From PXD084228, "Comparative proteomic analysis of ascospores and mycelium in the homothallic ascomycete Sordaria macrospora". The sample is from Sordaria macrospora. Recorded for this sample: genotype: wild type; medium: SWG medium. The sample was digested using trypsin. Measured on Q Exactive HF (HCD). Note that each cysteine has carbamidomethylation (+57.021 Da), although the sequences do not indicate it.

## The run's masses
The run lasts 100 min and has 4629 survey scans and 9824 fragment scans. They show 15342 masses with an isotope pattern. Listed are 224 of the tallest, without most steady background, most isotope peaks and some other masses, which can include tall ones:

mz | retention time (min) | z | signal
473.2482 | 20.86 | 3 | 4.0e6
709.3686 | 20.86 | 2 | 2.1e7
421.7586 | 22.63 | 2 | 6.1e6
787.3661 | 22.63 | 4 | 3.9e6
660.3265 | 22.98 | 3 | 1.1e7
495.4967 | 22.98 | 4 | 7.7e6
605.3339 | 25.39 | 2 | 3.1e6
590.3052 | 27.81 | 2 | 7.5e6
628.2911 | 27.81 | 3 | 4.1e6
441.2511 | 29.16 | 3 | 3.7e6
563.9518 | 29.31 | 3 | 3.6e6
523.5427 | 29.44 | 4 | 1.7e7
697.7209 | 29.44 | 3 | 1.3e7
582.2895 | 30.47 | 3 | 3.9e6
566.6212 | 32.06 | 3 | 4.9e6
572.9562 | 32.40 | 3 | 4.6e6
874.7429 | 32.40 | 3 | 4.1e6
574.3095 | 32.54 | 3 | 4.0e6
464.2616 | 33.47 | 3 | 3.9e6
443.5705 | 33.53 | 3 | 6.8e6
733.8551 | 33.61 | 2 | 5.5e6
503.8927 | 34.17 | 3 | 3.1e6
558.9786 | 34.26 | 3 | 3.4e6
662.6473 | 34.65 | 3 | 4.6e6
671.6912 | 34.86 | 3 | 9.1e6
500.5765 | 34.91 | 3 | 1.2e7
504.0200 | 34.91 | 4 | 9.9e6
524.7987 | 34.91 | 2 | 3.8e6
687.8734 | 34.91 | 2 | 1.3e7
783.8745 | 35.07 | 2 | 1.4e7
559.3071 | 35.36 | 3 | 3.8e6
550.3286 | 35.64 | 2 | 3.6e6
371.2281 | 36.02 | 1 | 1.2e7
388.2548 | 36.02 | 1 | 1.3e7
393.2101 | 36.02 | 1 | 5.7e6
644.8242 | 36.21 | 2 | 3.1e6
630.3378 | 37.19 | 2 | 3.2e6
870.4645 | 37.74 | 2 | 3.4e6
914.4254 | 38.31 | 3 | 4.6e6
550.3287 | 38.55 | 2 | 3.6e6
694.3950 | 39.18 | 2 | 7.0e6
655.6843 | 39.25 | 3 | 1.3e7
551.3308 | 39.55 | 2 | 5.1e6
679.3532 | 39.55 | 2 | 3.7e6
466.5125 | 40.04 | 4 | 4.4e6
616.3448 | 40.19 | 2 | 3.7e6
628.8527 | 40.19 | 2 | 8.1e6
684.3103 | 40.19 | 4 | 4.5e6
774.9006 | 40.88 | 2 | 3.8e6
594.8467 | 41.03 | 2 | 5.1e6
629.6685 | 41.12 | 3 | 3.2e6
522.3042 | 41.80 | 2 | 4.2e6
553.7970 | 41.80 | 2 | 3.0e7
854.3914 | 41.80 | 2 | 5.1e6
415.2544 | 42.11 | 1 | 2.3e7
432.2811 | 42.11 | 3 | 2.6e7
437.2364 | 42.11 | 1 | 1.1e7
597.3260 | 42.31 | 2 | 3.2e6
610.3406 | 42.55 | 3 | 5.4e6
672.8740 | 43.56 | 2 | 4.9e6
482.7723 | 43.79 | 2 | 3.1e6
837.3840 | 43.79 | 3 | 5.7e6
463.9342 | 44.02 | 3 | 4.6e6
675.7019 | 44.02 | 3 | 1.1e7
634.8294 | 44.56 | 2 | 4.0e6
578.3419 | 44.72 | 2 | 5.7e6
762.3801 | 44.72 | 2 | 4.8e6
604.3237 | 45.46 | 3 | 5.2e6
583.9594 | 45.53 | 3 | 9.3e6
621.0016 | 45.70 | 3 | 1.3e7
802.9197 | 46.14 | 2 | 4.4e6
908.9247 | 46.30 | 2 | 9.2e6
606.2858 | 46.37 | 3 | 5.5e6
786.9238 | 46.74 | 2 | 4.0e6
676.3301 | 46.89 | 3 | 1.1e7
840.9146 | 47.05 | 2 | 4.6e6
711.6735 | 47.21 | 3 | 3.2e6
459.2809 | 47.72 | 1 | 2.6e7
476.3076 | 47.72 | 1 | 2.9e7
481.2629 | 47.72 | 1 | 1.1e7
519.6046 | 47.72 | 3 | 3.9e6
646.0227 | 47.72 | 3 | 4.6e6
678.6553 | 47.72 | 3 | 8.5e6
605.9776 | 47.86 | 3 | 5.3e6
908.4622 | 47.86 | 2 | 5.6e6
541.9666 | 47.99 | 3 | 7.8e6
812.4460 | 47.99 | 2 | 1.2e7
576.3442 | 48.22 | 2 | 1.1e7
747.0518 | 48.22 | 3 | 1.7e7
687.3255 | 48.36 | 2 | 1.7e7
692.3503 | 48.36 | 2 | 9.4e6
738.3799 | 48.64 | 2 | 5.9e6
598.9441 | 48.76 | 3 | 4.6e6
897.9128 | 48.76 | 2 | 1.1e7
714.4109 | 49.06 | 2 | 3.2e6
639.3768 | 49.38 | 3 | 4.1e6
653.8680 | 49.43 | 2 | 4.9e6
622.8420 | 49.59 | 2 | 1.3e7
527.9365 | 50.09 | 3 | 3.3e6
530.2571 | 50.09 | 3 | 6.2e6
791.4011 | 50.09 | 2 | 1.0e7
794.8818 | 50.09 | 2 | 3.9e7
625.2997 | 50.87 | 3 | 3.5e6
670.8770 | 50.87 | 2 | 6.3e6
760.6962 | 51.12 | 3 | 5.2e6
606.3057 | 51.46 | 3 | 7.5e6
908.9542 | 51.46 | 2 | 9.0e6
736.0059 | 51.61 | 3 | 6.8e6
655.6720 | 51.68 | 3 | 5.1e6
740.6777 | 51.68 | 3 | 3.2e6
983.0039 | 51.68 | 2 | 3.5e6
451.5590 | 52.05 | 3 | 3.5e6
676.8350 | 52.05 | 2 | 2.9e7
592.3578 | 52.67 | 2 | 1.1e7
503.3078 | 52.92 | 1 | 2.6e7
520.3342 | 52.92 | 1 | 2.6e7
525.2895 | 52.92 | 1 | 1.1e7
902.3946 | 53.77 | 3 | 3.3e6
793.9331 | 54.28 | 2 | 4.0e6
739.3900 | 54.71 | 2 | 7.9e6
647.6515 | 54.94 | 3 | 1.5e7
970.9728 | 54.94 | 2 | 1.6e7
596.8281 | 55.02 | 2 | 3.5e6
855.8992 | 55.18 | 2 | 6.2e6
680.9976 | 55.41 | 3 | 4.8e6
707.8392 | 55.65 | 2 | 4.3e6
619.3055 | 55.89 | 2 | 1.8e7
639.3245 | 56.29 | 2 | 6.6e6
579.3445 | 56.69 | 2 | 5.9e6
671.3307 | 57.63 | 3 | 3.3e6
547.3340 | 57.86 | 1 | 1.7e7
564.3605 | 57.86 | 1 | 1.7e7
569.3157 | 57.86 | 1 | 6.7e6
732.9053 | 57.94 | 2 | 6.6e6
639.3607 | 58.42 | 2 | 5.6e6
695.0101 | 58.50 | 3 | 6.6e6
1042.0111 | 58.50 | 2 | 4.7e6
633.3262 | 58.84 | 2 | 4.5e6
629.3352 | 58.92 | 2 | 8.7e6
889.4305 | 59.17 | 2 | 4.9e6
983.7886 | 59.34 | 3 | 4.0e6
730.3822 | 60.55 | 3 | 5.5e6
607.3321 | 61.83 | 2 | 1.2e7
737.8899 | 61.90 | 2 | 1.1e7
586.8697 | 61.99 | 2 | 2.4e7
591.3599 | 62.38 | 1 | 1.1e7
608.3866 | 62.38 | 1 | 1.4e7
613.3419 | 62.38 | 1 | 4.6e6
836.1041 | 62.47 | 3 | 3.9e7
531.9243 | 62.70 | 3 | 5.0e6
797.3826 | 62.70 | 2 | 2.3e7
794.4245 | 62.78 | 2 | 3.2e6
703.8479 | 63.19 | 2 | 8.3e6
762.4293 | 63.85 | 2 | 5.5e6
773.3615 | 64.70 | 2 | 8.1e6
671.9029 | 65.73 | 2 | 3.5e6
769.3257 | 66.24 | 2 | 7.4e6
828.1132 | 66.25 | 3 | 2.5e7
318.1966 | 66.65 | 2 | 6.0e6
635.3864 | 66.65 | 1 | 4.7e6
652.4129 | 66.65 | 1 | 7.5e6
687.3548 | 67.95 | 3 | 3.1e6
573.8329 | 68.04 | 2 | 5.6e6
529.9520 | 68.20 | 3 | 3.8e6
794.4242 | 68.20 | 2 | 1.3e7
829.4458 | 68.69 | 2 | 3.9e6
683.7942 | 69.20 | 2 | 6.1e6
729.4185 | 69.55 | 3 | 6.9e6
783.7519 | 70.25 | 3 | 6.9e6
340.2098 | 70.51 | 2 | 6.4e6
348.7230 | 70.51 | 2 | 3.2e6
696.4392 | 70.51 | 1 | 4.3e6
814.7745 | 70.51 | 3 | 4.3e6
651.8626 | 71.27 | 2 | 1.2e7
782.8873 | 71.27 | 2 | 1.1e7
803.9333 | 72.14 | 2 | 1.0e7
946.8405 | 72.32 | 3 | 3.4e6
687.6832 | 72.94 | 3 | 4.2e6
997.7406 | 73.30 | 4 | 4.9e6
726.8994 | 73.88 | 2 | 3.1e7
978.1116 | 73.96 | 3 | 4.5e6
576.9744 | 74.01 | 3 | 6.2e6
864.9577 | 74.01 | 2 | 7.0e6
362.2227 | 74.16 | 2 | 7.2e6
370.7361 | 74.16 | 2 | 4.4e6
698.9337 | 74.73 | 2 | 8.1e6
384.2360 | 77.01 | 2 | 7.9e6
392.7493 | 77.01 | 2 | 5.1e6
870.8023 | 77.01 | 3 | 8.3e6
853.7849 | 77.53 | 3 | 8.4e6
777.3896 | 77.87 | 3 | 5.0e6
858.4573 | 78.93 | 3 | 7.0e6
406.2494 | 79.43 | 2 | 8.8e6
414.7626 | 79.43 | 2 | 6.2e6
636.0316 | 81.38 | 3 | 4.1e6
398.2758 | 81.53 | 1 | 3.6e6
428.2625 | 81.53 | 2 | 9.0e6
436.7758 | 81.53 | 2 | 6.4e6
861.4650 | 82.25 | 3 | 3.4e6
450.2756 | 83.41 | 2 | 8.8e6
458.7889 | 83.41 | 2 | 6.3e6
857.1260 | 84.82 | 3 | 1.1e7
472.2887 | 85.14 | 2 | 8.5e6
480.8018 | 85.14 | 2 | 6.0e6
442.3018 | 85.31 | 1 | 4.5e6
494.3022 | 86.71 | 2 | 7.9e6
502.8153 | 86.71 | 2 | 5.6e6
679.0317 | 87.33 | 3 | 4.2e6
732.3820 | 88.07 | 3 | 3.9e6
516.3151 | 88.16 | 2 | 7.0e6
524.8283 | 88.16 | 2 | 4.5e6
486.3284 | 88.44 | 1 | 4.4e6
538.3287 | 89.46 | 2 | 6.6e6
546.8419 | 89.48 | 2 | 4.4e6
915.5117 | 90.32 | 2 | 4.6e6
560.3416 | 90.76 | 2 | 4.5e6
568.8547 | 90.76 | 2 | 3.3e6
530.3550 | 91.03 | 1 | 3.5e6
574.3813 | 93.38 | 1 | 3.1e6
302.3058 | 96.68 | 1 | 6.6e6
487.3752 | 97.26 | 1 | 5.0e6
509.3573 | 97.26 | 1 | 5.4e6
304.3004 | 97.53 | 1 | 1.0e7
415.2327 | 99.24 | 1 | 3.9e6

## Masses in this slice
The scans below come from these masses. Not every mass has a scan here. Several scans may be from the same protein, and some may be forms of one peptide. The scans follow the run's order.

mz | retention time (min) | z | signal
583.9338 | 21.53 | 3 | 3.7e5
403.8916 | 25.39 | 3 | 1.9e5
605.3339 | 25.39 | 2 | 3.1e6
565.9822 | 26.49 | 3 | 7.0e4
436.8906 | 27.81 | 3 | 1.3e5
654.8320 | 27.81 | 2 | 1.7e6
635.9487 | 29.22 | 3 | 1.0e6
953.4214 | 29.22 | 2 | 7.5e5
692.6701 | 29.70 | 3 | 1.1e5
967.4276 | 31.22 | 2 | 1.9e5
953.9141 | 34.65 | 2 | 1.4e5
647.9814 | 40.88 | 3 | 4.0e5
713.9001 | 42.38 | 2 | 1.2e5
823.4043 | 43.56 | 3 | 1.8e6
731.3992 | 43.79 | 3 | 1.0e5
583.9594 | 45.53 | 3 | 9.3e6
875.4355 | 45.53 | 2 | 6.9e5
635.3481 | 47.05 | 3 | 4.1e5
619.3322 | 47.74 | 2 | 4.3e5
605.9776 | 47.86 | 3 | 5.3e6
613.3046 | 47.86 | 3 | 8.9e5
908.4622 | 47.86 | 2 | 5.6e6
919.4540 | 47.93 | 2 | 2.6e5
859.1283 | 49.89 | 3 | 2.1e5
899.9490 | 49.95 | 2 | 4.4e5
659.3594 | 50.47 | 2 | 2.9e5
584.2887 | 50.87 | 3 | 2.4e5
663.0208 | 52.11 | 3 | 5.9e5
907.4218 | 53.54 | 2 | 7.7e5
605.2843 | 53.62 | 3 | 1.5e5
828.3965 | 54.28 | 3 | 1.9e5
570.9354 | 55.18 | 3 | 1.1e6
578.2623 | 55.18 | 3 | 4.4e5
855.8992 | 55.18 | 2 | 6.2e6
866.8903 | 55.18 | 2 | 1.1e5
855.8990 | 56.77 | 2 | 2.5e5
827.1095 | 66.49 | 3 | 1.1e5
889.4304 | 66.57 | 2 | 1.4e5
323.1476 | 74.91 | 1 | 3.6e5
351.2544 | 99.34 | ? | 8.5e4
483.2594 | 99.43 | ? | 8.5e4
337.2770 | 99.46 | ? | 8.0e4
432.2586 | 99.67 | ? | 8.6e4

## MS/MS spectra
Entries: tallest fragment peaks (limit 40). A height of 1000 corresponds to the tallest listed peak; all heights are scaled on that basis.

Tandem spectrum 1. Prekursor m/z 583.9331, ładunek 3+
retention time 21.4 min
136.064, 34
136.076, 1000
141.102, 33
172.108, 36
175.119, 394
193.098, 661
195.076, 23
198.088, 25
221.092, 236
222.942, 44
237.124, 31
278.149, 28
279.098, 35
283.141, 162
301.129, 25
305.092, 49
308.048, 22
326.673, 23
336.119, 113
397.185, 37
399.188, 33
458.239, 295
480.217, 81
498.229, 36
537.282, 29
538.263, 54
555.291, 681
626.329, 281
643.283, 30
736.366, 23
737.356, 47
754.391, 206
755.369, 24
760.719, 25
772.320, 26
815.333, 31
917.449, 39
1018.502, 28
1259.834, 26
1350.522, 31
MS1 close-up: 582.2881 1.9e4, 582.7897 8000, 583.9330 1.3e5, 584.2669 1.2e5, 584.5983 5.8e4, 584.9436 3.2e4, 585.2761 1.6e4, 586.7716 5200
Labelled peaks: 175.119 y1, 458.239 y4, 555.291 y5, 278.149 y5²⁺, 626.329 y6, 754.391 y7, 917.449 y8, 1018.502 y9, 221.092 b2, 336.119 b3, 537.282 y5-H2O, 538.263 y5-NH3, 736.366 y7-H2O, 737.356 y7-NH3, 815.333 b8-H2O, 193.098 a2, 279.098 internal-YD, 283.141 internal-PGQ, 397.185 internal-PGQN, 498.229 internal-PGQNT, 136.076 immonium Y
Rank 1: GYDPGQNTYQAPPADR
ID confidence: confident, 99%

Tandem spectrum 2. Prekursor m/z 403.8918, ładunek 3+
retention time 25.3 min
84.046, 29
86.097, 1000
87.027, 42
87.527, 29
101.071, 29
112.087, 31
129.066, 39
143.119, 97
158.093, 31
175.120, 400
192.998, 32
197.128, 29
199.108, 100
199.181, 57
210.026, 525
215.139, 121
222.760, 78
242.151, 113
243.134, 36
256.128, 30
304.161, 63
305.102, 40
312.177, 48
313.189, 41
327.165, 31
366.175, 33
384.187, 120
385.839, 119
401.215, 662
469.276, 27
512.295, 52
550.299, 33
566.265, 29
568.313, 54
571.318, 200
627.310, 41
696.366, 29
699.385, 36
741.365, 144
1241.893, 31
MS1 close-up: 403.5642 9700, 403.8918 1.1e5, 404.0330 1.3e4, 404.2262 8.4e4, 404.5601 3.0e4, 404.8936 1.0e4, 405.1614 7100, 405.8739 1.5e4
Labelled peaks: 175.120 y1, 304.161 y2, 401.215 y3, 571.318 y5, 699.385 y7, 242.151 b2, 313.189 b3, 568.313 b6, 696.366 b8, 158.093 y1-NH3, 384.187 y3-NH3, 550.299 b6-H2O, 129.066 internal-GA, 199.108 internal-PT, 256.128 internal-PTG, 327.165 internal-APTG, 84.046 immonium E-H2O, 86.097 immonium L/I, 101.071 immonium Q, 112.087 immonium R-NH3
Rank 1: LQAPTGAGLPER
ID confidence: confident, 99%

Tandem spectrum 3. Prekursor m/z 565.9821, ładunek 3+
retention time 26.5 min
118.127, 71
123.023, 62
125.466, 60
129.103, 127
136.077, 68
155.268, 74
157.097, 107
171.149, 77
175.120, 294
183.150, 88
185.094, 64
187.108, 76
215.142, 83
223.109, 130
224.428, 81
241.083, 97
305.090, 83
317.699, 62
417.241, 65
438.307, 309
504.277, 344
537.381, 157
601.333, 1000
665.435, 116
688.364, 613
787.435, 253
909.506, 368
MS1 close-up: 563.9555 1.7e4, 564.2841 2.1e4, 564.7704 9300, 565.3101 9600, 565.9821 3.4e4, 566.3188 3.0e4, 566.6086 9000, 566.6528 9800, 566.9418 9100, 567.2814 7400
Labelled peaks: 175.120 y1, 417.241 y3, 504.277 y4, 601.333 y5, 688.364 y6, 787.435 y7, 438.307 b4, 537.381 b5, 665.435 b6, 909.506 b8, 157.097 internal-SP-CO, 185.094 internal-SP, 187.108 internal-VS
Rank 1: KPIVVQEDVSPSLER
ID confidence: confident, 99%

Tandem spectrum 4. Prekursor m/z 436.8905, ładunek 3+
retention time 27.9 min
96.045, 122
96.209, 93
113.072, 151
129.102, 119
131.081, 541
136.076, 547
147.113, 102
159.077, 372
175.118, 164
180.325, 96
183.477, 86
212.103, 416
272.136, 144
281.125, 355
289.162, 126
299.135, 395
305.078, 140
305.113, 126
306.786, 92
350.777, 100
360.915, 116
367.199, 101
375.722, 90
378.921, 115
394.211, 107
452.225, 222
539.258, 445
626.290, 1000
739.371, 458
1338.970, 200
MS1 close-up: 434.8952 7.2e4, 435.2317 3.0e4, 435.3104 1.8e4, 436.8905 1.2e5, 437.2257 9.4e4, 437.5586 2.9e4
Labelled peaks: 175.118 y1, 289.162 y2, 452.225 y3, 539.258 y4, 626.290 y5, 739.371 y6, 159.077 b2, 272.136 y2-NH3, 131.081 a2, 212.103 internal-PN, 281.125 internal-PNS-H2O, 299.135 internal-PNS, 136.076 immonium Y
Rank 1: GTPNSILSSYNR
ID confidence: confident, 99%

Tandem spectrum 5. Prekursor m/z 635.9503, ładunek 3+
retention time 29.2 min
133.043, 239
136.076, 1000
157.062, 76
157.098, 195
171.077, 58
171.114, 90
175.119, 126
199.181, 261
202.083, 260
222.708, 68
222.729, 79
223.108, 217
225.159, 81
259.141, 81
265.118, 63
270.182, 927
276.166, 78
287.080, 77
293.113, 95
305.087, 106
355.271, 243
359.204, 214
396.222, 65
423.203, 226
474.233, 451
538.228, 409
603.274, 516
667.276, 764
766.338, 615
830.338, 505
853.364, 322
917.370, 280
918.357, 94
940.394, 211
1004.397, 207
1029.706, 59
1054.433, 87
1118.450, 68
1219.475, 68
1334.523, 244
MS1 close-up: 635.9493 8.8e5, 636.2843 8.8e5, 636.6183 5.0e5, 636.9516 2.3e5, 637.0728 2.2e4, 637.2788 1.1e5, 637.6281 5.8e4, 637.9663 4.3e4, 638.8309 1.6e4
Labelled peaks: 175.119 y1, 276.166 y2, 423.203 y3, 538.228 y4, 667.276 y5, 830.338 y6, 917.370 y7, 1004.397 y8, 1118.450 y9, 1219.475 y10, 157.098 b2, 270.182 b3, 259.141 y2-NH3, 359.204 y3-CH4SO, 474.233 y4-CH4SO, 603.274 y5-CH4SO, 766.338 y6-CH4SO, 853.364 y7-CH4SO, 171.114 internal-GL, 202.083 internal-NS, 265.118 internal-YE-CO, 293.113 internal-YE, 133.043 immonium C(cam), 136.076 immonium Y
Rank 1: VGLIGSCTNSSYEDM[Oxidation]TR
ID confidence: confident, 99%

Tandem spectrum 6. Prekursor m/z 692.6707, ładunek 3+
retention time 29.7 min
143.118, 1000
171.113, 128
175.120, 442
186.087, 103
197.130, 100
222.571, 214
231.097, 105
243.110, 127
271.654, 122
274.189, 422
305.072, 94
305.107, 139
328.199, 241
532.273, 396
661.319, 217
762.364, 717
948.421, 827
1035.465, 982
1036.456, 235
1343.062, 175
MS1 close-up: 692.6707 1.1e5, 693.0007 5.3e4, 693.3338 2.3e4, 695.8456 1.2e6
Labelled peaks: 175.120 y1, 274.189 y2, 532.273 y4, 661.319 y5, 762.364 y6, 948.421 y8, 1035.465 y9, 171.113 b2, 143.118 a2, 186.087 internal-NA, 231.097 internal-ET
Rank 1: GIGGALTAGGTNASGETEEEVR
ID confidence: fairly confident, 90%

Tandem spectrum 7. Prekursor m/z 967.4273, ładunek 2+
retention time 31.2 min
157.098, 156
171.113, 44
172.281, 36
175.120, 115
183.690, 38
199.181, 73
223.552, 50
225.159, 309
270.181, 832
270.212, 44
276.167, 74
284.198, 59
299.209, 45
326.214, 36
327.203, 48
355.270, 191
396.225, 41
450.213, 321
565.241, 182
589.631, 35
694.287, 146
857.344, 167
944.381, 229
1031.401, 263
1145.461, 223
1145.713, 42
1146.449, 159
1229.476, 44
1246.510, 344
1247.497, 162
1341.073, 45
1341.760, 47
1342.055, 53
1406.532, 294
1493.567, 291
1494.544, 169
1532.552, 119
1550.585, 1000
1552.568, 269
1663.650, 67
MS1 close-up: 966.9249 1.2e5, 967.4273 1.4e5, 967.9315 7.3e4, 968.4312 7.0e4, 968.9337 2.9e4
Labelled peaks: 175.120 y1, 276.167 y2, 1146.449 y9, 1247.497 y10, 1494.544 y12, 157.098 b2, 270.181 b3, 1229.476 y10-H2O, 284.198 internal-GLI
Rank 1: VGLIGSCTNSS[Formyl]YEDM[Oxidation]TR
ID confidence: doubtful, 20%
Could also be: VGLIGSCTNS[Formyl]SYEDM[Oxidation]TR, doubtful, 20%; none of these, tentative, 60%

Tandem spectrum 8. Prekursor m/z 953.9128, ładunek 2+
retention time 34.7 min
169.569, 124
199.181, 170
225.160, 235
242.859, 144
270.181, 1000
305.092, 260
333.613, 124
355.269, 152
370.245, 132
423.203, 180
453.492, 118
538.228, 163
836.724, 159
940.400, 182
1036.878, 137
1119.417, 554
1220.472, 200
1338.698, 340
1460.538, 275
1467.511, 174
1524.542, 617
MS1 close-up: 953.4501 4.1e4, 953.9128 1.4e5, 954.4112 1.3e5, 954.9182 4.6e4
Relative to scan 5, this peptide measures about 0.98 Da heavier. Recurring here: scan 5's b3, y3 and y4. Moved by the same mass: that scan's y9 to 1119.417, y10 to 1220.472.
Labelled peaks: 423.203 y3, 538.228 y4, 1119.417 y9, 1220.472 y10, 1467.511 y12, 1524.542 y13, 270.181 b3, 940.400 y8-CH4SO, 305.092 internal-GSC
Rank 1: VGLIGSCTN[Deamidated]SSYEDM[Oxidation]TR
ID confidence: leaning, 70%
Could also be: none of these, doubtful, 30%

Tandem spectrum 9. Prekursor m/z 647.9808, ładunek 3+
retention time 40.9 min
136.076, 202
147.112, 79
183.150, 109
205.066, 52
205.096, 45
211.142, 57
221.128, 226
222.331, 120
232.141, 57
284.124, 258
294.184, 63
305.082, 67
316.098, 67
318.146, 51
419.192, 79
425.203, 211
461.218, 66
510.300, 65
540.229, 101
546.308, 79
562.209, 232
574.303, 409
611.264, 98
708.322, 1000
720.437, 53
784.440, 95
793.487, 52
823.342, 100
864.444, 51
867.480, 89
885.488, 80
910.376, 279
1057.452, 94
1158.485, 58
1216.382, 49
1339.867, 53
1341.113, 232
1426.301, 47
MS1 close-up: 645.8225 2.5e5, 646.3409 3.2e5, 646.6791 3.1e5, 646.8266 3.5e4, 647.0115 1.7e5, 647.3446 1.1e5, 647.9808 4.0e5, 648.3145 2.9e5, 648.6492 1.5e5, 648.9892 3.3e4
Labelled peaks: 147.112 y1, 425.203 y3, 540.229 y4, 611.264 y5, 708.322 y6, 823.342 y7, 910.376 y8, 1057.452 y9, 1158.485 y10, 461.218 b4, 574.303 b5, 784.440 b7, 885.488 b8, 510.300 b5-CH4SO, 720.437 b7-CH4SO, 867.480 b8-H2O, 546.308 a5, 183.150 internal-LP-CO, 205.066 internal-GM[Oxidation], 211.142 internal-LP, 284.124 internal-DPA, 318.146 internal-GM[Oxidation]L, 136.076 immonium Y
Rank 1: KQGM[Oxidation]LPLTFSDPADYDK
ID confidence: confident, 99%

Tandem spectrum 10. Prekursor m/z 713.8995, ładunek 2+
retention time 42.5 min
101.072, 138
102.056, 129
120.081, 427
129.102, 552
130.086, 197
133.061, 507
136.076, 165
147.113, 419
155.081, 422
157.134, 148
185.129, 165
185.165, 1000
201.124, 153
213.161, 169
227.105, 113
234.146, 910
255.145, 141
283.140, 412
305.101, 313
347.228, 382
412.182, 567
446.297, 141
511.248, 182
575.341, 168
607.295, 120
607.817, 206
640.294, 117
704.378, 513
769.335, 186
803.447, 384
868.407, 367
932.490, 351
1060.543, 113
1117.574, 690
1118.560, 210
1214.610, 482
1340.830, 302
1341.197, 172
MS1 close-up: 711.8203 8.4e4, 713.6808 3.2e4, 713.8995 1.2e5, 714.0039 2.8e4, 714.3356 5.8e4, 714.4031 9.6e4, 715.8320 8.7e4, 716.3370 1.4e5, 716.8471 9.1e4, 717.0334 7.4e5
Labelled peaks: 147.113 y1, 234.146 y2, 347.228 y3, 446.297 y4, 575.341 y5, 704.378 y6, 803.447 y7, 932.490 y8, 1060.543 y9, 1117.574 y10, 1214.610 y11, 607.817 y11²⁺, 213.161 b2, 129.102 y1-H2O, 130.086 y1-NH3, 185.165 a2, 155.081 internal-PG, 201.124 internal-IS, 283.140 internal-PGQ, 412.182 internal-PGQE, 511.248 internal-PGQEV, 640.294 internal-PGQEVE, 101.072 immonium Q, 102.056 immonium E
Rank 1: LVPGQEVEEVISK
ID confidence: fairly confident, 90%

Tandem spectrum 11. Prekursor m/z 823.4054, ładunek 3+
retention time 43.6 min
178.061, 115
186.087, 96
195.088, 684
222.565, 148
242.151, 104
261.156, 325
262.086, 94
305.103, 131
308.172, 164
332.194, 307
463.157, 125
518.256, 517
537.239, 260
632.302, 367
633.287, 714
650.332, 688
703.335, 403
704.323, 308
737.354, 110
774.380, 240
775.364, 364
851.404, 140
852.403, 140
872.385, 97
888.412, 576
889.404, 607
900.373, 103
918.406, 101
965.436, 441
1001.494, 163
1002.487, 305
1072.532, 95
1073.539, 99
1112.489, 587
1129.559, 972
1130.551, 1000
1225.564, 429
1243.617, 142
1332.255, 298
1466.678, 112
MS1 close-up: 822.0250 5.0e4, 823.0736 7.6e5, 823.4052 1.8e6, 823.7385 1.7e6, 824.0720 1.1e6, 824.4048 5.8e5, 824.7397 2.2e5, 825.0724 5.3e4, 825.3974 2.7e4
Labelled peaks: 261.156 y2, 332.194 y3, 518.256 y5, 633.287 y6, 704.323 y7, 775.364 y8, 889.404 y9, 1002.487 y10, 1073.539 y11, 1130.551 y12, 1243.617 y13, 195.088 b2, 308.172 b3, 537.239 b5, 650.332 b6, 737.354 b7, 851.404 b8, 965.436 b9, 1112.489 b10, 1225.564 b11, 1466.678 b14, 872.385 y9-NH3, 186.087 internal-NA, 242.151 internal-IGA, 262.086 internal-NM[Oxidation], 852.403 b8+i
Rank 1: GHLDNISNNM[Oxidation]LIGAINAAN[Deamidated]GEANK
ID confidence: fairly confident, 90%

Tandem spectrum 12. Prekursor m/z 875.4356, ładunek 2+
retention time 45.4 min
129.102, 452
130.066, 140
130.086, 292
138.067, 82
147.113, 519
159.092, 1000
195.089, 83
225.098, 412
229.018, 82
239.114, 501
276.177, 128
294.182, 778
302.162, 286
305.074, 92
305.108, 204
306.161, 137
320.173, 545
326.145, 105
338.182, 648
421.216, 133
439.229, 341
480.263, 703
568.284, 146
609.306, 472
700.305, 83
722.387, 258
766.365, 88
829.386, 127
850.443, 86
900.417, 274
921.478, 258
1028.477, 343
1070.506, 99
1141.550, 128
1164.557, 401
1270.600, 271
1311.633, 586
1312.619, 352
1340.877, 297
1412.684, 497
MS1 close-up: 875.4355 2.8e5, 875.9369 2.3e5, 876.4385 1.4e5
Labelled peaks: 147.113 y1, 294.182 y2, 480.263 y3, 609.306 y4, 722.387 y5, 850.443 y6, 921.478 y7, 1164.557 y9, 1311.633 y10, 1412.684 y11, 338.182 b3, 439.229 b4, 829.386 b7, 900.417 b8, 1028.477 b9, 1141.550 b10, 1270.600 b11, 129.102 y1-H2O, 130.086 y1-NH3, 766.365 y12-H2O²⁺, 320.173 b3-H2O, 421.216 b4-H2O, 568.284 b5-H2O, 225.098 internal-SH, 239.114 internal-HT, 326.145 internal-SHT, 159.092 immonium W
Rank 1: LSHTFNEAQIEWFK
ID confidence: confident, 99%

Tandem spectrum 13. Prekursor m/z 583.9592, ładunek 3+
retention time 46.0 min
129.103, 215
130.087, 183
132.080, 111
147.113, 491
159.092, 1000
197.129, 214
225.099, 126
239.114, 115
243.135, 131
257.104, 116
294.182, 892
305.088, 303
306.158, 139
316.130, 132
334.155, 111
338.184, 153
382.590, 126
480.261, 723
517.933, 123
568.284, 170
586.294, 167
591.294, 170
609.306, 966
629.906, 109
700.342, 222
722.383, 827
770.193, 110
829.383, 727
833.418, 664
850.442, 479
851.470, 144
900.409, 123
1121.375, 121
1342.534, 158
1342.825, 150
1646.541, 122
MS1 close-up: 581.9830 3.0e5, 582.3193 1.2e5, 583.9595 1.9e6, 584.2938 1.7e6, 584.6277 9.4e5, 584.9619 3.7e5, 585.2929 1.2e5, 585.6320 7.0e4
The same neutral mass as scan 12, in a different charge state. The peaks in common include scan 12's b7, b8, y1, y2, y3, y4, y5 and y6.
Labelled peaks: 147.113 y1, 294.182 y2, 480.261 y3, 609.306 y4, 722.383 y5, 850.442 y6, 338.184 b3, 586.294 b5, 700.342 b6, 829.383 b7, 900.409 b8, 129.103 y1-H2O, 130.087 y1-NH3, 591.294 y4-H2O, 833.418 y6-NH3, 568.284 b5-H2O, 225.099 internal-SH, 239.114 internal-HT, 243.135 internal-IE, 306.158 internal-WF-CO, 316.130 internal-EW, 334.155 internal-WF, 159.092 immonium W
Rank 1: LSHTFNEAQIEWFK
ID confidence: confident, 99%

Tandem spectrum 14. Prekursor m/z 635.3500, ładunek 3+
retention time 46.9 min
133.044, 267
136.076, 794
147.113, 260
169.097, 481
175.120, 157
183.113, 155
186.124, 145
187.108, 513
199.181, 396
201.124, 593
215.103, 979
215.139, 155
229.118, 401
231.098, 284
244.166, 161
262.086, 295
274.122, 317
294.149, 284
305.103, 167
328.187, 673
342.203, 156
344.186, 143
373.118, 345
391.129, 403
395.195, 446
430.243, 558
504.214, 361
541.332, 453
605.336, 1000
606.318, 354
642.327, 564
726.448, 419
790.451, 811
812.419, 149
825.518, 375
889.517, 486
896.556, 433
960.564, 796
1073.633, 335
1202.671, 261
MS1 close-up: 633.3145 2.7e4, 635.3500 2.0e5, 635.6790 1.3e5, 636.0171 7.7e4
Labelled peaks: 147.113 y1, 294.149 y2, 395.195 y3, 605.336 y5, 790.451 y7, 889.517 y8, 960.564 y9, 1073.633 y10, 1202.671 y11, 215.103 b2, 328.187 b3, 541.332 y5-CH4SO, 726.448 y7-CH4SO, 825.518 y8-CH4SO, 896.556 y9-CH4SO, 187.108 a2, 186.124 internal-GK, 201.124 internal-DI-CO, 215.139 internal-IT, 229.118 internal-DI, 231.098 internal-TE, 262.086 internal-CT, 274.122 internal-LC, 342.203 internal-DIL, 373.118 internal-CTE-H2O, 391.129 internal-CTE, 504.214 internal-LCTE, 133.044 immonium C(cam)
Rank 1: VDILCTELAVGKPITM[Oxidation]K
ID confidence: confident, 99%

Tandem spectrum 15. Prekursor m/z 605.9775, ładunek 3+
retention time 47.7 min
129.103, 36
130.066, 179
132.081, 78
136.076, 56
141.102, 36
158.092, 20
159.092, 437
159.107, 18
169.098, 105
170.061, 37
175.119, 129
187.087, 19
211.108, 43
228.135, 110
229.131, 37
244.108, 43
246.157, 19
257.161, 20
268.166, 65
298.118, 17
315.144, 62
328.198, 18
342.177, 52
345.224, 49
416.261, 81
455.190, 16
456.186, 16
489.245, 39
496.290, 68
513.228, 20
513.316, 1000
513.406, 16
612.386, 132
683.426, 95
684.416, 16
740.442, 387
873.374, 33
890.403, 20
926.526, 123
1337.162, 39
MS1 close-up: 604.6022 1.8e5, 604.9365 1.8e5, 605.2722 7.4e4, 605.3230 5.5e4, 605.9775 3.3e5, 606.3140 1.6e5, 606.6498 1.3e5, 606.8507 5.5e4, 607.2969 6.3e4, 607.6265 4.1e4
Labelled peaks: 175.119 y1, 246.157 y2, 345.224 y3, 416.261 y4, 513.316 y5, 257.161 y5²⁺, 612.386 y6, 683.426 y7, 740.442 y8, 926.526 y9, 228.135 b2, 342.177 b3, 489.245 b4, 890.403 b8, 158.092 y1-NH3, 229.131 y2-NH3, 328.198 y3-NH3, 496.290 y5-NH3, 211.108 b2-NH3, 873.374 b8-NH3, 141.102 internal-PA-CO, 169.098 internal-PA, 244.108 internal-WG, 268.166 internal-AVP, 315.144 internal-WGA, 159.092 immonium W
Rank 1: VQNFTNGEWGAVPAVAR
ID confidence: confident, 99%

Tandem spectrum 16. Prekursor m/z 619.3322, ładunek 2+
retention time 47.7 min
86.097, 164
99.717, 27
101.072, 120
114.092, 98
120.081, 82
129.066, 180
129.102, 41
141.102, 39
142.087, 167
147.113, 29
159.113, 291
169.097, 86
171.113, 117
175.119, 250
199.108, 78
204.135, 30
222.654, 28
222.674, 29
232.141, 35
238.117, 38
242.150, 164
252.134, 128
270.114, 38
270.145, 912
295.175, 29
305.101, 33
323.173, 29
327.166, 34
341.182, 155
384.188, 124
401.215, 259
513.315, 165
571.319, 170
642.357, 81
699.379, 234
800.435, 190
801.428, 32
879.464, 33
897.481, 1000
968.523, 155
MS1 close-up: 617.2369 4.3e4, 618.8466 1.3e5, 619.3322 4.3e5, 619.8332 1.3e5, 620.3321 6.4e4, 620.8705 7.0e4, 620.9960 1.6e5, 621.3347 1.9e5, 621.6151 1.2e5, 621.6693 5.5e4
Against scan 2, this peptide measures about 28.00 Da heavier. The peaks in common include scan 2's y1, y3, y5 and y7. Moved by the same mass: that scan's b2 to 270.145, b3 to 341.182.
Labelled peaks: 175.119 y1, 401.215 y3, 571.319 y5, 642.357 y6, 699.379 y7, 800.435 y8, 897.481 y9, 968.523 y10, 142.087 b1, 270.145 b2, 341.182 b3, 384.188 y3-NH3, 879.464 y9-H2O, 252.134 b2-H2O, 323.173 b3-H2O, 114.092 a1, 242.150 a2, 129.066 internal-GA, 141.102 internal-AP-CO, 169.097 internal-AP, 171.113 internal-GL, 199.108 internal-PT, 327.166 internal-APTG, 86.097 immonium L/I, 101.072 immonium Q
Rank 1: [Formyl]-LQAPTGAGLPER
ID confidence: leaning, 80%
Could also be: none of these, doubtful, 20%

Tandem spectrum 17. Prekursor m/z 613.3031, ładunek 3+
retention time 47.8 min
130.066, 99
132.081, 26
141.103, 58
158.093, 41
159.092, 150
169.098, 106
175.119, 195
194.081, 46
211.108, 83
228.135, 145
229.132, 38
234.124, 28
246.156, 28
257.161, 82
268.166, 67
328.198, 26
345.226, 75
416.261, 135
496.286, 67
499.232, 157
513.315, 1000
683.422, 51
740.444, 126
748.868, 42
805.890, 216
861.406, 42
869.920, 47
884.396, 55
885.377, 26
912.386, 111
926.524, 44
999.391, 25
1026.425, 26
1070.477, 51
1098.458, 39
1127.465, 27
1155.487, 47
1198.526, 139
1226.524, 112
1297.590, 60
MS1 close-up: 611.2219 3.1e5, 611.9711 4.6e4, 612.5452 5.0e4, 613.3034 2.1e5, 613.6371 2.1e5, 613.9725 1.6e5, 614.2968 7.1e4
Relative to scan 15, this peptide measures about 21.98 Da heavier. Recurring here: that scan's y2, y3, y4, y5, y5²⁺, y7, y8 and y9. Shifted by that mass: that scan's b8 to 912.386.
Labelled peaks: 175.119 y1, 246.156 y2, 345.226 y3, 416.261 y4, 513.315 y5, 257.161 y5²⁺, 683.422 y7, 740.444 y8, 926.524 y9, 748.868 y14²⁺, 805.890 y15²⁺, 869.920 y16²⁺, 228.135 b2, 912.386 b8, 1098.458 b9, 1155.487 b10, 1226.524 b11, 158.093 y1-NH3, 229.132 y2-NH3, 328.198 y3-NH3, 496.286 y5-NH3, 861.406 y16-NH3²⁺, 211.108 b2-NH3, 884.396 a8, 1198.526 a11, 141.103 internal-PA-CO, 169.098 internal-PA, 268.166 internal-AVP, 159.092 immonium W
Rank 1: VQNFTNGEWGAVPAVAR + a sodium ion in place of a proton (+21.982 Da) (site open)
ID confidence: fairly confident, 90%

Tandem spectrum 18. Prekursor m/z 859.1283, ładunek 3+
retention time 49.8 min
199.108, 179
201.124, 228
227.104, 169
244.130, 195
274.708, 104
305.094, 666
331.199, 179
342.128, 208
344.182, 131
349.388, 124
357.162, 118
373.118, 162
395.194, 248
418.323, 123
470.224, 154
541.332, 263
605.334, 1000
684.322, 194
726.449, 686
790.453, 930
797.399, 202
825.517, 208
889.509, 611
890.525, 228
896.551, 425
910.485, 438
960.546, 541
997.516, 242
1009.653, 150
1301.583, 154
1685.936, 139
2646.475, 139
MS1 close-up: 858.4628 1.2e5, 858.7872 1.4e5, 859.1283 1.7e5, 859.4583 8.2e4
Labelled peaks: 395.194 y3, 605.334 y5, 790.453 y7, 889.509 y8, 960.546 y9, 201.124 b2, 997.516 b9, 331.199 y3-CH4SO, 541.332 y5-CH4SO, 726.449 y7-CH4SO, 825.517 y8-CH4SO, 896.551 y9-CH4SO, 342.128 internal-PED, 344.182 internal-TEL, 470.224 internal-PEDK, 684.322 internal-PEDKVD
Rank 1: LSPEDKVDILCTELAVGKPITM[Oxidation]K with an M+2 precursor
ID confidence: fairly confident, 90%

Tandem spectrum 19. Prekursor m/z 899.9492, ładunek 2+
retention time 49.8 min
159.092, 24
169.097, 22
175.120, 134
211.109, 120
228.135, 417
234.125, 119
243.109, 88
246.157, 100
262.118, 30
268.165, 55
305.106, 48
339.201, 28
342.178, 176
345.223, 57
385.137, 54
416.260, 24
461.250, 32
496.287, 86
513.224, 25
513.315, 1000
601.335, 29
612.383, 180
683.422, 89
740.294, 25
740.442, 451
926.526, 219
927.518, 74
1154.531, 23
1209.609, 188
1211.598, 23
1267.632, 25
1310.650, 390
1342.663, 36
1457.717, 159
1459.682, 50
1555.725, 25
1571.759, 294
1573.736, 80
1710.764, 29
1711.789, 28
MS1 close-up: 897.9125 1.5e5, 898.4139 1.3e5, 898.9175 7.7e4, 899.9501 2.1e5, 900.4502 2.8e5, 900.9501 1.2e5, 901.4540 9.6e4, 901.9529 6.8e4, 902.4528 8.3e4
Relative to scan 15, this peptide measures about 17.03 Da lighter. The peaks in common include scan 15's y2, y3, y4, y5, y6, y7, y8 and y9.
Labelled peaks: 175.120 y1, 246.157 y2, 345.223 y3, 416.260 y4, 513.315 y5, 612.383 y6, 683.422 y7, 740.442 y8, 926.526 y9, 1209.609 y12, 1310.650 y13, 1457.717 y14, 1571.759 y15, 228.135 b2, 342.178 b3, 496.287 y5-NH3, 211.109 b2-NH3, 169.097 internal-PA, 234.125 internal-NF-CO, 243.109 internal-QN, 262.118 internal-NF, 268.165 internal-AVP, 339.201 internal-AVPA, 385.137 internal-TN[Ammonia-loss]GE, 159.092 immonium W
Rank 1: VQNFTN[Ammonia-loss]GEWGAVPAVAR
ID confidence: leaning, 70%
Could also be: none of these, doubtful, 30%

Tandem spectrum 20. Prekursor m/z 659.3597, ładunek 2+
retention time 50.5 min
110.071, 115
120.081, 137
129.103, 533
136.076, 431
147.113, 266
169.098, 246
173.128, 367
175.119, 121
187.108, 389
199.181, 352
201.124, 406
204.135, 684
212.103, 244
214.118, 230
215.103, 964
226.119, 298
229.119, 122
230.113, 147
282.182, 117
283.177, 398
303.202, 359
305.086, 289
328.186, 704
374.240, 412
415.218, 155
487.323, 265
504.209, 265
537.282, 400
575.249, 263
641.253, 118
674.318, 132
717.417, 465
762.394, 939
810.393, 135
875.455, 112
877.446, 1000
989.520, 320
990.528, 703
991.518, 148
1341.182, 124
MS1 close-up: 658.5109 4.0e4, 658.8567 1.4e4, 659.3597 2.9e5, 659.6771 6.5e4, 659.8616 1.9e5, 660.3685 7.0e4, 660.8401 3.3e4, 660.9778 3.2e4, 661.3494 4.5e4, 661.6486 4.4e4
Compared with scan 14, this peptide measures about 586.32 Da lighter. Shared peaks include that scan's b2, b3 and y1. Moved by the same mass: scan 14's y7 to 204.135 (y2 here), y8 to 303.202 (y3 here), y9 to 374.240 (y4 here).
Labelled peaks: 147.113 y1, 204.135 y2, 303.202 y3, 374.240 y4, 487.323 y5, 717.417 y7, 877.446 y8, 990.528 y9, 215.103 b2, 328.186 b3, 129.103 y1-H2O, 187.108 a2, 201.124 internal-DI-CO, 229.119 internal-DI, 415.218 internal-TELA, 504.209 internal-LCTE
Rank 1: VDILCTELAVGK
ID confidence: confident, 99%

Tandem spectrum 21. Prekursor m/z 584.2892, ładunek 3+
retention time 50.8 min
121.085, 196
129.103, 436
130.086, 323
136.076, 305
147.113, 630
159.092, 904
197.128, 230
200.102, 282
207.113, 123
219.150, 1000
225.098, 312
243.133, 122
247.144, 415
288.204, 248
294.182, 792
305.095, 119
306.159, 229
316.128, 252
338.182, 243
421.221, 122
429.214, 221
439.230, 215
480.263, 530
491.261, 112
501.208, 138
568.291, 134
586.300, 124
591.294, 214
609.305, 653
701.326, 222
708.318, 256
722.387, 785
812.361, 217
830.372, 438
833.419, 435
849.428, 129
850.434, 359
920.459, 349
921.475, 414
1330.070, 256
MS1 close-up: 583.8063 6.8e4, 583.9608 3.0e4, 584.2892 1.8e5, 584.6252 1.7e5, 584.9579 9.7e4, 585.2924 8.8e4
Relative to scan 12, this peptide measures about 0.99 Da heavier. Recurring here: that scan's b3, b4, y1, y2, y3, y4, y5 and y7. Moved by the same mass: scan 12's b7 to 830.372.
Labelled peaks: 147.113 y1, 294.182 y2, 480.263 y3, 609.305 y4, 722.387 y5, 921.475 y7, 338.182 b3, 439.230 b4, 586.300 b5, 701.326 b6, 830.372 b7, 129.103 y1-H2O, 130.086 y1-NH3, 591.294 y4-H2O, 833.419 y6-NH3, 421.221 b4-H2O, 568.291 b5-H2O, 812.361 b7-H2O, 200.102 internal-AQ, 225.098 internal-SH, 243.133 internal-IE, 316.128 internal-EW, 429.214 internal-IEW, 501.208 internal-HTFN[Deamidated], 159.092 immonium W
Rank 1: LSHTFN[Deamidated]EAQIEWFK
ID confidence: confident, 99%

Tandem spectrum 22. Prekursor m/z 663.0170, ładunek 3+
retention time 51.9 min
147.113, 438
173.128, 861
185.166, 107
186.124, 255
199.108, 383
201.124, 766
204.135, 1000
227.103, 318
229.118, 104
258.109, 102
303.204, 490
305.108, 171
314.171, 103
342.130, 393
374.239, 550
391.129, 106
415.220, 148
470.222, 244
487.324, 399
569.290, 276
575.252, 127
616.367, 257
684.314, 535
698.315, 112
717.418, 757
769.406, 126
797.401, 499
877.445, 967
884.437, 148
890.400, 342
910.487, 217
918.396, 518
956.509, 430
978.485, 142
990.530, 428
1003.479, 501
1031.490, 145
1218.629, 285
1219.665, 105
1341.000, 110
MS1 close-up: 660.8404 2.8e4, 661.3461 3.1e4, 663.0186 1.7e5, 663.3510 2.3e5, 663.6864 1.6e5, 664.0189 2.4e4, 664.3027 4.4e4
Against scan 20, this peptide measures about 669.32 Da heavier. Shared peaks include scan 20's y1, y2, y3, y4, y5, y7, y8 and y9. Moved by the same mass: scan 20's b2 to 884.437 (b8 here).
Labelled peaks: 147.113 y1, 204.135 y2, 303.204 y3, 374.239 y4, 487.324 y5, 616.367 y6, 717.418 y7, 877.445 y8, 990.530 y9, 201.124 b2, 769.406 b7, 884.437 b8, 186.124 y2-H2O, 173.128 a2, 199.108 internal-PE-CO, 227.103 internal-PE, 229.118 internal-DI, 314.171 internal-ELA, 342.130 internal-PED, 391.129 internal-CTE, 415.220 internal-TELA, 470.222 internal-PEDK, 569.290 internal-PEDKV
Rank 1: LSPEDKVDILCTELAVGK
ID confidence: confident, 99%

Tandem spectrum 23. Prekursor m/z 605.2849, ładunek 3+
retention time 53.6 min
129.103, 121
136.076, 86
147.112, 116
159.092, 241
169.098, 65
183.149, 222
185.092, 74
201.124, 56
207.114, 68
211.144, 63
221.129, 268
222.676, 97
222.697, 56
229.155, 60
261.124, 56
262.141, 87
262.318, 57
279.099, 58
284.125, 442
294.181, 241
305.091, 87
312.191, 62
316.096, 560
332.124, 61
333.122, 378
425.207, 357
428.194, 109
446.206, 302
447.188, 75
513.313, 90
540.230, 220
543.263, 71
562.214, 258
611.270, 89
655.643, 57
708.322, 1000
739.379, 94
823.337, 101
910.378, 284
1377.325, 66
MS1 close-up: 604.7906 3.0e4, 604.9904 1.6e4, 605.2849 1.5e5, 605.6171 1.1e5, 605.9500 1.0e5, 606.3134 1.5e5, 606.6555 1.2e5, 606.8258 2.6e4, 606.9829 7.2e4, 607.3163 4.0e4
Against scan 9, this peptide measures about 128.09 Da lighter. Recurring here: scan 9's y1, y3, y4, y5, y6, y7 and y8. Moved by the same mass: that scan's b4 to 333.122 (b3 here), b5 to 446.206 (b4 here).
Labelled peaks: 147.112 y1, 262.141 y2, 425.207 y3, 540.230 y4, 611.270 y5, 708.322 y6, 823.337 y7, 910.378 y8, 333.122 b3, 446.206 b4, 543.263 b5, 129.103 y1-H2O, 447.188 y8-NH3²⁺, 316.096 b3-NH3, 428.194 b4-H2O, 739.379 b7-H2O, 169.098 internal-PA, 183.149 internal-LP-CO, 211.144 internal-LP, 261.124 internal-M[Oxidation]L, 279.099 internal-DY, 284.125 internal-DPA, 294.181 internal-PLT-H2O, 312.191 internal-PLT, 562.214 internal-PADYD, 136.076 immonium Y
Rank 1: QGM[Oxidation]LPLTFSDPADYDK
ID confidence: confident, 99%

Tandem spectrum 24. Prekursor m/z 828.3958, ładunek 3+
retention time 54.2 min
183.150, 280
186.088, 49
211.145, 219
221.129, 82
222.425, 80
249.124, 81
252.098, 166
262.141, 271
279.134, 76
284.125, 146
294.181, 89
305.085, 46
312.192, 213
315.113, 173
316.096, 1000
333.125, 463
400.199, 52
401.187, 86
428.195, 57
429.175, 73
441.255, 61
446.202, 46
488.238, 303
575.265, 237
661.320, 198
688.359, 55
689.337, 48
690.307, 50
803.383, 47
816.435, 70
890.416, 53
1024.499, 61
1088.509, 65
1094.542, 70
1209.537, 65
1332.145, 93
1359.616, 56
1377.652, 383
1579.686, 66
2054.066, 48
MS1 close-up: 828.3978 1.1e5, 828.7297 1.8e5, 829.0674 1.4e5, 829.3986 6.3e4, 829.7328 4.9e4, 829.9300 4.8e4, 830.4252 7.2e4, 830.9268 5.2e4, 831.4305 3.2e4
Against scan 23, this peptide measures about 669.33 Da heavier. The peaks in common include scan 23's b3, b4 and y2. Moved by the same mass: scan 23's y1 to 816.435 (y7 here), y3 to 1094.542 (y9 here), y6 to 1377.652 (y12 here), y8 to 1579.686 (y14 here).
Labelled peaks: 262.141 y2, 488.238 y4, 575.265 y5, 688.359 y6, 816.435 y7, 1094.542 y9, 1377.652 y12, 689.337 y12²⁺, 1579.686 y14, 186.088 b2, 333.125 b3, 446.202 b4, 279.134 y5-H2O²⁺, 1359.616 y12-H2O, 315.113 b3-H2O, 316.096 b3-NH3, 428.195 b4-H2O, 429.175 b4-NH3, 1088.509 b10-H2O, 183.150 internal-LP-CO, 211.145 internal-LP, 221.129 internal-TF-CO, 249.124 internal-TF, 284.125 internal-DPA, 294.181 internal-PLT-H2O, 312.192 internal-PLT, 661.320 internal-PLTFSD
Rank 1: QGM[Oxidation]LPLTFSDPADYDKLSPEDK
ID confidence: confident, 99%

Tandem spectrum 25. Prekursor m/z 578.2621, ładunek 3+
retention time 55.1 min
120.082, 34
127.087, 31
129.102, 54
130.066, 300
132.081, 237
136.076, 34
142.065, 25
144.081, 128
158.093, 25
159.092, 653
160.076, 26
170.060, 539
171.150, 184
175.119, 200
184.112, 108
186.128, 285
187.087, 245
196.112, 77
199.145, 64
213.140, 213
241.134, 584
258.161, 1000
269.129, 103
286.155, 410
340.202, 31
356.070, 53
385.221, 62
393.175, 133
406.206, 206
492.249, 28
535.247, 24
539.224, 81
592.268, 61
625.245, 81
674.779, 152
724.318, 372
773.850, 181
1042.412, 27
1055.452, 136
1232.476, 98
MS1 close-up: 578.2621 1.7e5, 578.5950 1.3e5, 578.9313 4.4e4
Labelled peaks: 175.119 y1, 406.206 y4, 535.247 y5, 592.268 y6, 1055.452 y9, 625.245 y11²⁺, 674.779 y12²⁺, 724.318 y13²⁺, 773.850 y14²⁺, 286.155 b2, 385.221 b3, 158.093 y1-NH3, 258.161 a2, 171.150 internal-VV-CO, 199.145 internal-VV, 393.175 internal-VVGD[Cation:Na], 136.076 immonium Y, 159.092 immonium W
Rank 1: WVVVGDWNYGEGSSR + a sodium ion in place of a proton (+21.982 Da) (site open)
ID confidence: fairly confident, 90%

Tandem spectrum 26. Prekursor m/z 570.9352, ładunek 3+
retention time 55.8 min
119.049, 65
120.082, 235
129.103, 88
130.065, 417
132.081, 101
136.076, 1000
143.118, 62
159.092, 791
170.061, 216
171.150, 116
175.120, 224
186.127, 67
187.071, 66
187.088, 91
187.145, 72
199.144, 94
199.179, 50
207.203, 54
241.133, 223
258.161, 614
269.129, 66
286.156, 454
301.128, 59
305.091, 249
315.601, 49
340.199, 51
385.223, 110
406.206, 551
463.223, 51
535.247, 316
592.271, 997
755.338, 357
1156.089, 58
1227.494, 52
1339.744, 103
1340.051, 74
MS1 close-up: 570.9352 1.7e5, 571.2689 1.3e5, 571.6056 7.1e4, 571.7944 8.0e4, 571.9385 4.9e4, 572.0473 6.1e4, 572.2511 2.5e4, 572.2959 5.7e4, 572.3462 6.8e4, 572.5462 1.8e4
Relative to scan 25, the neutral mass is about 21.98 Da lighter. Recurring here: that scan's b2, b3, y1, y4, y5 and y6.
Labelled peaks: 175.120 y1, 406.206 y4, 535.247 y5, 592.271 y6, 755.338 y7, 1227.494 y11, 286.156 b2, 385.223 b3, 258.161 a2, 171.150 internal-VV-CO, 187.071 internal-GE, 199.144 internal-VV, 301.128 internal-WN, 136.076 immonium Y, 159.092 immonium W
Rank 1: WVVVGDWNYGEGSSR
ID confidence: confident, 99%

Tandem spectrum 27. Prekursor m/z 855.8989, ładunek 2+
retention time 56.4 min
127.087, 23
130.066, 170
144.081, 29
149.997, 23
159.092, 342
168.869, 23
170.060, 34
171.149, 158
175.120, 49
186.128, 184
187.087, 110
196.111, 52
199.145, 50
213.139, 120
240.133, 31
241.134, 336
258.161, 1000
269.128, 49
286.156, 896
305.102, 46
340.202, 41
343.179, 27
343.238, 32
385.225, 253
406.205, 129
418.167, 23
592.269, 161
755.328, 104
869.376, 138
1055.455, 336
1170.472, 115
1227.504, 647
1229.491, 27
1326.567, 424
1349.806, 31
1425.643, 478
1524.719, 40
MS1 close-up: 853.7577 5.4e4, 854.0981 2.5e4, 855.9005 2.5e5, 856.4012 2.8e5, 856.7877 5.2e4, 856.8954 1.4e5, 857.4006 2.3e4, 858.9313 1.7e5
Same neutral mass as scan 26, at another charge. Recurring here: scan 26's b2, b3, y1, y4, y6, y7 and y11.
Labelled peaks: 175.120 y1, 406.205 y4, 592.269 y6, 755.328 y7, 869.376 y8, 1055.455 y9, 1170.472 y10, 1227.504 y11, 1326.567 y12, 1425.643 y13, 1524.719 y14, 286.156 b2, 385.225 b3, 258.161 a2, 171.149 internal-VV-CO, 199.145 internal-VV, 159.092 immonium W
Rank 1: WVVVGDWNYGEGSSR
ID confidence: confident, 99%

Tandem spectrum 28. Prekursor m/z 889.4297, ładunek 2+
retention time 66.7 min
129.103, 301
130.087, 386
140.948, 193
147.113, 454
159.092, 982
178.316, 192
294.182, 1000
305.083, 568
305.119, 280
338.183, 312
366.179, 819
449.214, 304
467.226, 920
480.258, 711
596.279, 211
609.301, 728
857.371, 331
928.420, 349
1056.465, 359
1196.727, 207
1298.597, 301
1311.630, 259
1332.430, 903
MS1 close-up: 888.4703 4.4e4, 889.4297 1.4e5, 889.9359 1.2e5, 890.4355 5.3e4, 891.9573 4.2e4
Relative to scan 12, this peptide measures about 27.99 Da heavier. Recurring here: that scan's y1, y2, y3, y4 and y10. Shifted by that mass: that scan's b3 to 366.179, b4 to 467.226, b7 to 857.371, b8 to 928.420, b9 to 1056.465.
Labelled peaks: 147.113 y1, 294.182 y2, 480.258 y3, 609.301 y4, 1311.630 y10, 366.179 b3, 467.226 b4, 857.371 b7, 928.420 b8, 1056.465 b9, 1298.597 b11, 129.103 y1-H2O, 130.087 y1-NH3, 449.214 b4-H2O, 596.279 b5-H2O, 338.183 a3, 159.092 immonium W
Rank 1: [Formyl]-LSHTFNEAQIEWFK
ID confidence: tentative, 55%
Could also be: LS[Formyl]HTFNEAQIEWFK, doubtful, 20%; LSHT[Formyl]FNEAQIEWFK, doubtful, 5%; none of these, doubtful, 20%

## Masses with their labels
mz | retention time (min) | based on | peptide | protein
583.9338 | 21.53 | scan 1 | GYDPGQNTYQAPPADR | Aconitate hydratase, mitochondrial (A0A8S9A201)
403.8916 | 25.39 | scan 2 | LQAPTGAGLPER | Aconitate hydratase, mitochondrial (A0A8S9A201)
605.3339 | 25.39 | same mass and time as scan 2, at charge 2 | LQAPTGAGLPER | Aconitate hydratase, mitochondrial (A0A8S9A201)
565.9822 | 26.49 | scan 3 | KPIVVQEDVSPSLER | CCR4-Not complex 3'-5'-exoribonuclease subunit Ccr4 (A0A8S8ZS29)
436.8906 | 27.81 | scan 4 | GTPNSILSSYNR | Aconitate hydratase, mitochondrial (A0A8S9A201)
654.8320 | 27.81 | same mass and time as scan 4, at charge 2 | GTPNSILSSYNR | Aconitate hydratase, mitochondrial (A0A8S9A201)
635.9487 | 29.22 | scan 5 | VGLIGSCTNSSYEDM[Oxidation]TR | Aconitate hydratase, mitochondrial (A0A8S9A201)
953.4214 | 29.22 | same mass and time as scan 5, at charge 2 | VGLIGSCTNSSYEDM[Oxidation]TR | Aconitate hydratase, mitochondrial (A0A8S9A201)
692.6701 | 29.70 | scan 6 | GIGGALTAGGTNASGETEEEVR | CCR4-Not complex 3'-5'-exoribonuclease subunit Ccr4 (A0A8S8ZS29)
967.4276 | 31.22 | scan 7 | VGLIGSCTNSS[Formyl]YEDM[Oxidation]TR (only a guess) | Aconitate hydratase, mitochondrial (A0A8S9A201), if the peptide is right
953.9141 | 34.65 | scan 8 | VGLIGSCTN[Deamidated]SSYEDM[Oxidation]TR (uncertain) | Aconitate hydratase, mitochondrial (A0A8S9A201), if the peptide is right
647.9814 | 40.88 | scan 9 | KQGM[Oxidation]LPLTFSDPADYDK | Aconitate hydratase, mitochondrial (A0A8S9A201)
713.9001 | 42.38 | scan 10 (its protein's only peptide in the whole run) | LVPGQEVEEVISK | Peptidase M20 dimerisation domain-containing protein (A0A8S8ZIS1) (rests on one peptide)
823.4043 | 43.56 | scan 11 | GHLDNISNNM[Oxidation]LIGAINAAN[Deamidated]GEANK | Aconitate hydratase, mitochondrial (A0A8S9A201)
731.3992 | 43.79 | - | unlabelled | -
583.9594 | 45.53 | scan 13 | LSHTFNEAQIEWFK | Aconitate hydratase, mitochondrial (A0A8S9A201)
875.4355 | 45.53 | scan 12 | LSHTFNEAQIEWFK | Aconitate hydratase, mitochondrial (A0A8S9A201)
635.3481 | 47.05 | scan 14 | VDILCTELAVGKPITM[Oxidation]K | Aconitate hydratase, mitochondrial (A0A8S9A201)
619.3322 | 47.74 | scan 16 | [Formyl]-LQAPTGAGLPER (uncertain) | Aconitate hydratase, mitochondrial (A0A8S9A201), if the peptide is right
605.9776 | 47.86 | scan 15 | VQNFTNGEWGAVPAVAR | Aconitate hydratase, mitochondrial (A0A8S9A201)
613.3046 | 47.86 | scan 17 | VQNFTNGEWGAVPAVAR, carrying a sodium ion in place of a proton (+21.982 Da) at an undetermined site | Aconitate hydratase, mitochondrial (A0A8S9A201)
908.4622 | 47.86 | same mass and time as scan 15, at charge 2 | VQNFTNGEWGAVPAVAR | Aconitate hydratase, mitochondrial (A0A8S9A201)
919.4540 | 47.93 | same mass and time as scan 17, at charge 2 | VQNFTNGEWGAVPAVAR with a sodium ion in place of a proton (+21.982 Da) (unlocalised) | Aconitate hydratase, mitochondrial (A0A8S9A201)
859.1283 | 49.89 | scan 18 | LSPEDKVDILCTELAVGKPITM[Oxidation]K with an M+2 precursor | Aconitate hydratase, mitochondrial (A0A8S9A201)
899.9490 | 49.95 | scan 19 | VQNFTN[Ammonia-loss]GEWGAVPAVAR (uncertain) | Aconitate hydratase, mitochondrial (A0A8S9A201), if the peptide is right
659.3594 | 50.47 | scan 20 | VDILCTELAVGK | Aconitate hydratase, mitochondrial (A0A8S9A201)
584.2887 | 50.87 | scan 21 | LSHTFN[Deamidated]EAQIEWFK | Aconitate hydratase, mitochondrial (A0A8S9A201)
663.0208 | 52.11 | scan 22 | LSPEDKVDILCTELAVGK | Aconitate hydratase, mitochondrial (A0A8S9A201)
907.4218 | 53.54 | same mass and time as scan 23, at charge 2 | QGM[Oxidation]LPLTFSDPADYDK | Aconitate hydratase, mitochondrial (A0A8S9A201)
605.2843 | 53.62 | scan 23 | QGM[Oxidation]LPLTFSDPADYDK | Aconitate hydratase, mitochondrial (A0A8S9A201)
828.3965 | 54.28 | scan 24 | QGM[Oxidation]LPLTFSDPADYDKLSPEDK | Aconitate hydratase, mitochondrial (A0A8S9A201)
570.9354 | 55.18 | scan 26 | WVVVGDWNYGEGSSR | Aconitate hydratase, mitochondrial (A0A8S9A201)
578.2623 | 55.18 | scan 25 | WVVVGDWNYGEGSSR and a sodium ion in place of a proton (+21.982 Da), position not fixed by the fragments | Aconitate hydratase, mitochondrial (A0A8S9A201)
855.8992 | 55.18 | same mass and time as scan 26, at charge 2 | WVVVGDWNYGEGSSR | Aconitate hydratase, mitochondrial (A0A8S9A201)
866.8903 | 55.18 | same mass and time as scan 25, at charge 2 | WVVVGDWNYGEGSSR and a sodium ion in place of a proton (+21.982 Da), position not fixed by the fragments | Aconitate hydratase, mitochondrial (A0A8S9A201)
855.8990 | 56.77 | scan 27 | WVVVGDWNYGEGSSR | Aconitate hydratase, mitochondrial (A0A8S9A201)
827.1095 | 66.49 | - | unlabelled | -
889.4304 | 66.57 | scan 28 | [Formyl]-LSHTFNEAQIEWFK (uncertain) | Aconitate hydratase, mitochondrial (A0A8S9A201), if the peptide is right
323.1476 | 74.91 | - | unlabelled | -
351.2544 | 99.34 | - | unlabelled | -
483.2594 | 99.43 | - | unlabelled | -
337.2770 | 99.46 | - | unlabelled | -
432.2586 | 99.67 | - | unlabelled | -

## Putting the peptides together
- Scans 1, 2, 4, 5, 9, 11, 12, 13, 14, 15, 17, 18, 20, 21, 22, 23, 24, 25, 26 and 27: 15 peptides of Aconitate hydratase, mitochondrial (SMACR_03518, A0A8S9A201). These scans cover residues 383-399, 450-461, 511-538, 575-615, 624-638, 668-707 and 720-733 of its 747 residues. Scans 7, 8, 16, 19 and 28 may belong here too.
- Scans 3 and 6: 2 peptides of CCR4-Not complex 3'-5'-exoribonuclease subunit Ccr4 (SMACR_09140, A0A8S8ZS29). These scans cover residues 208-229 and 380-394 of its 789 residues.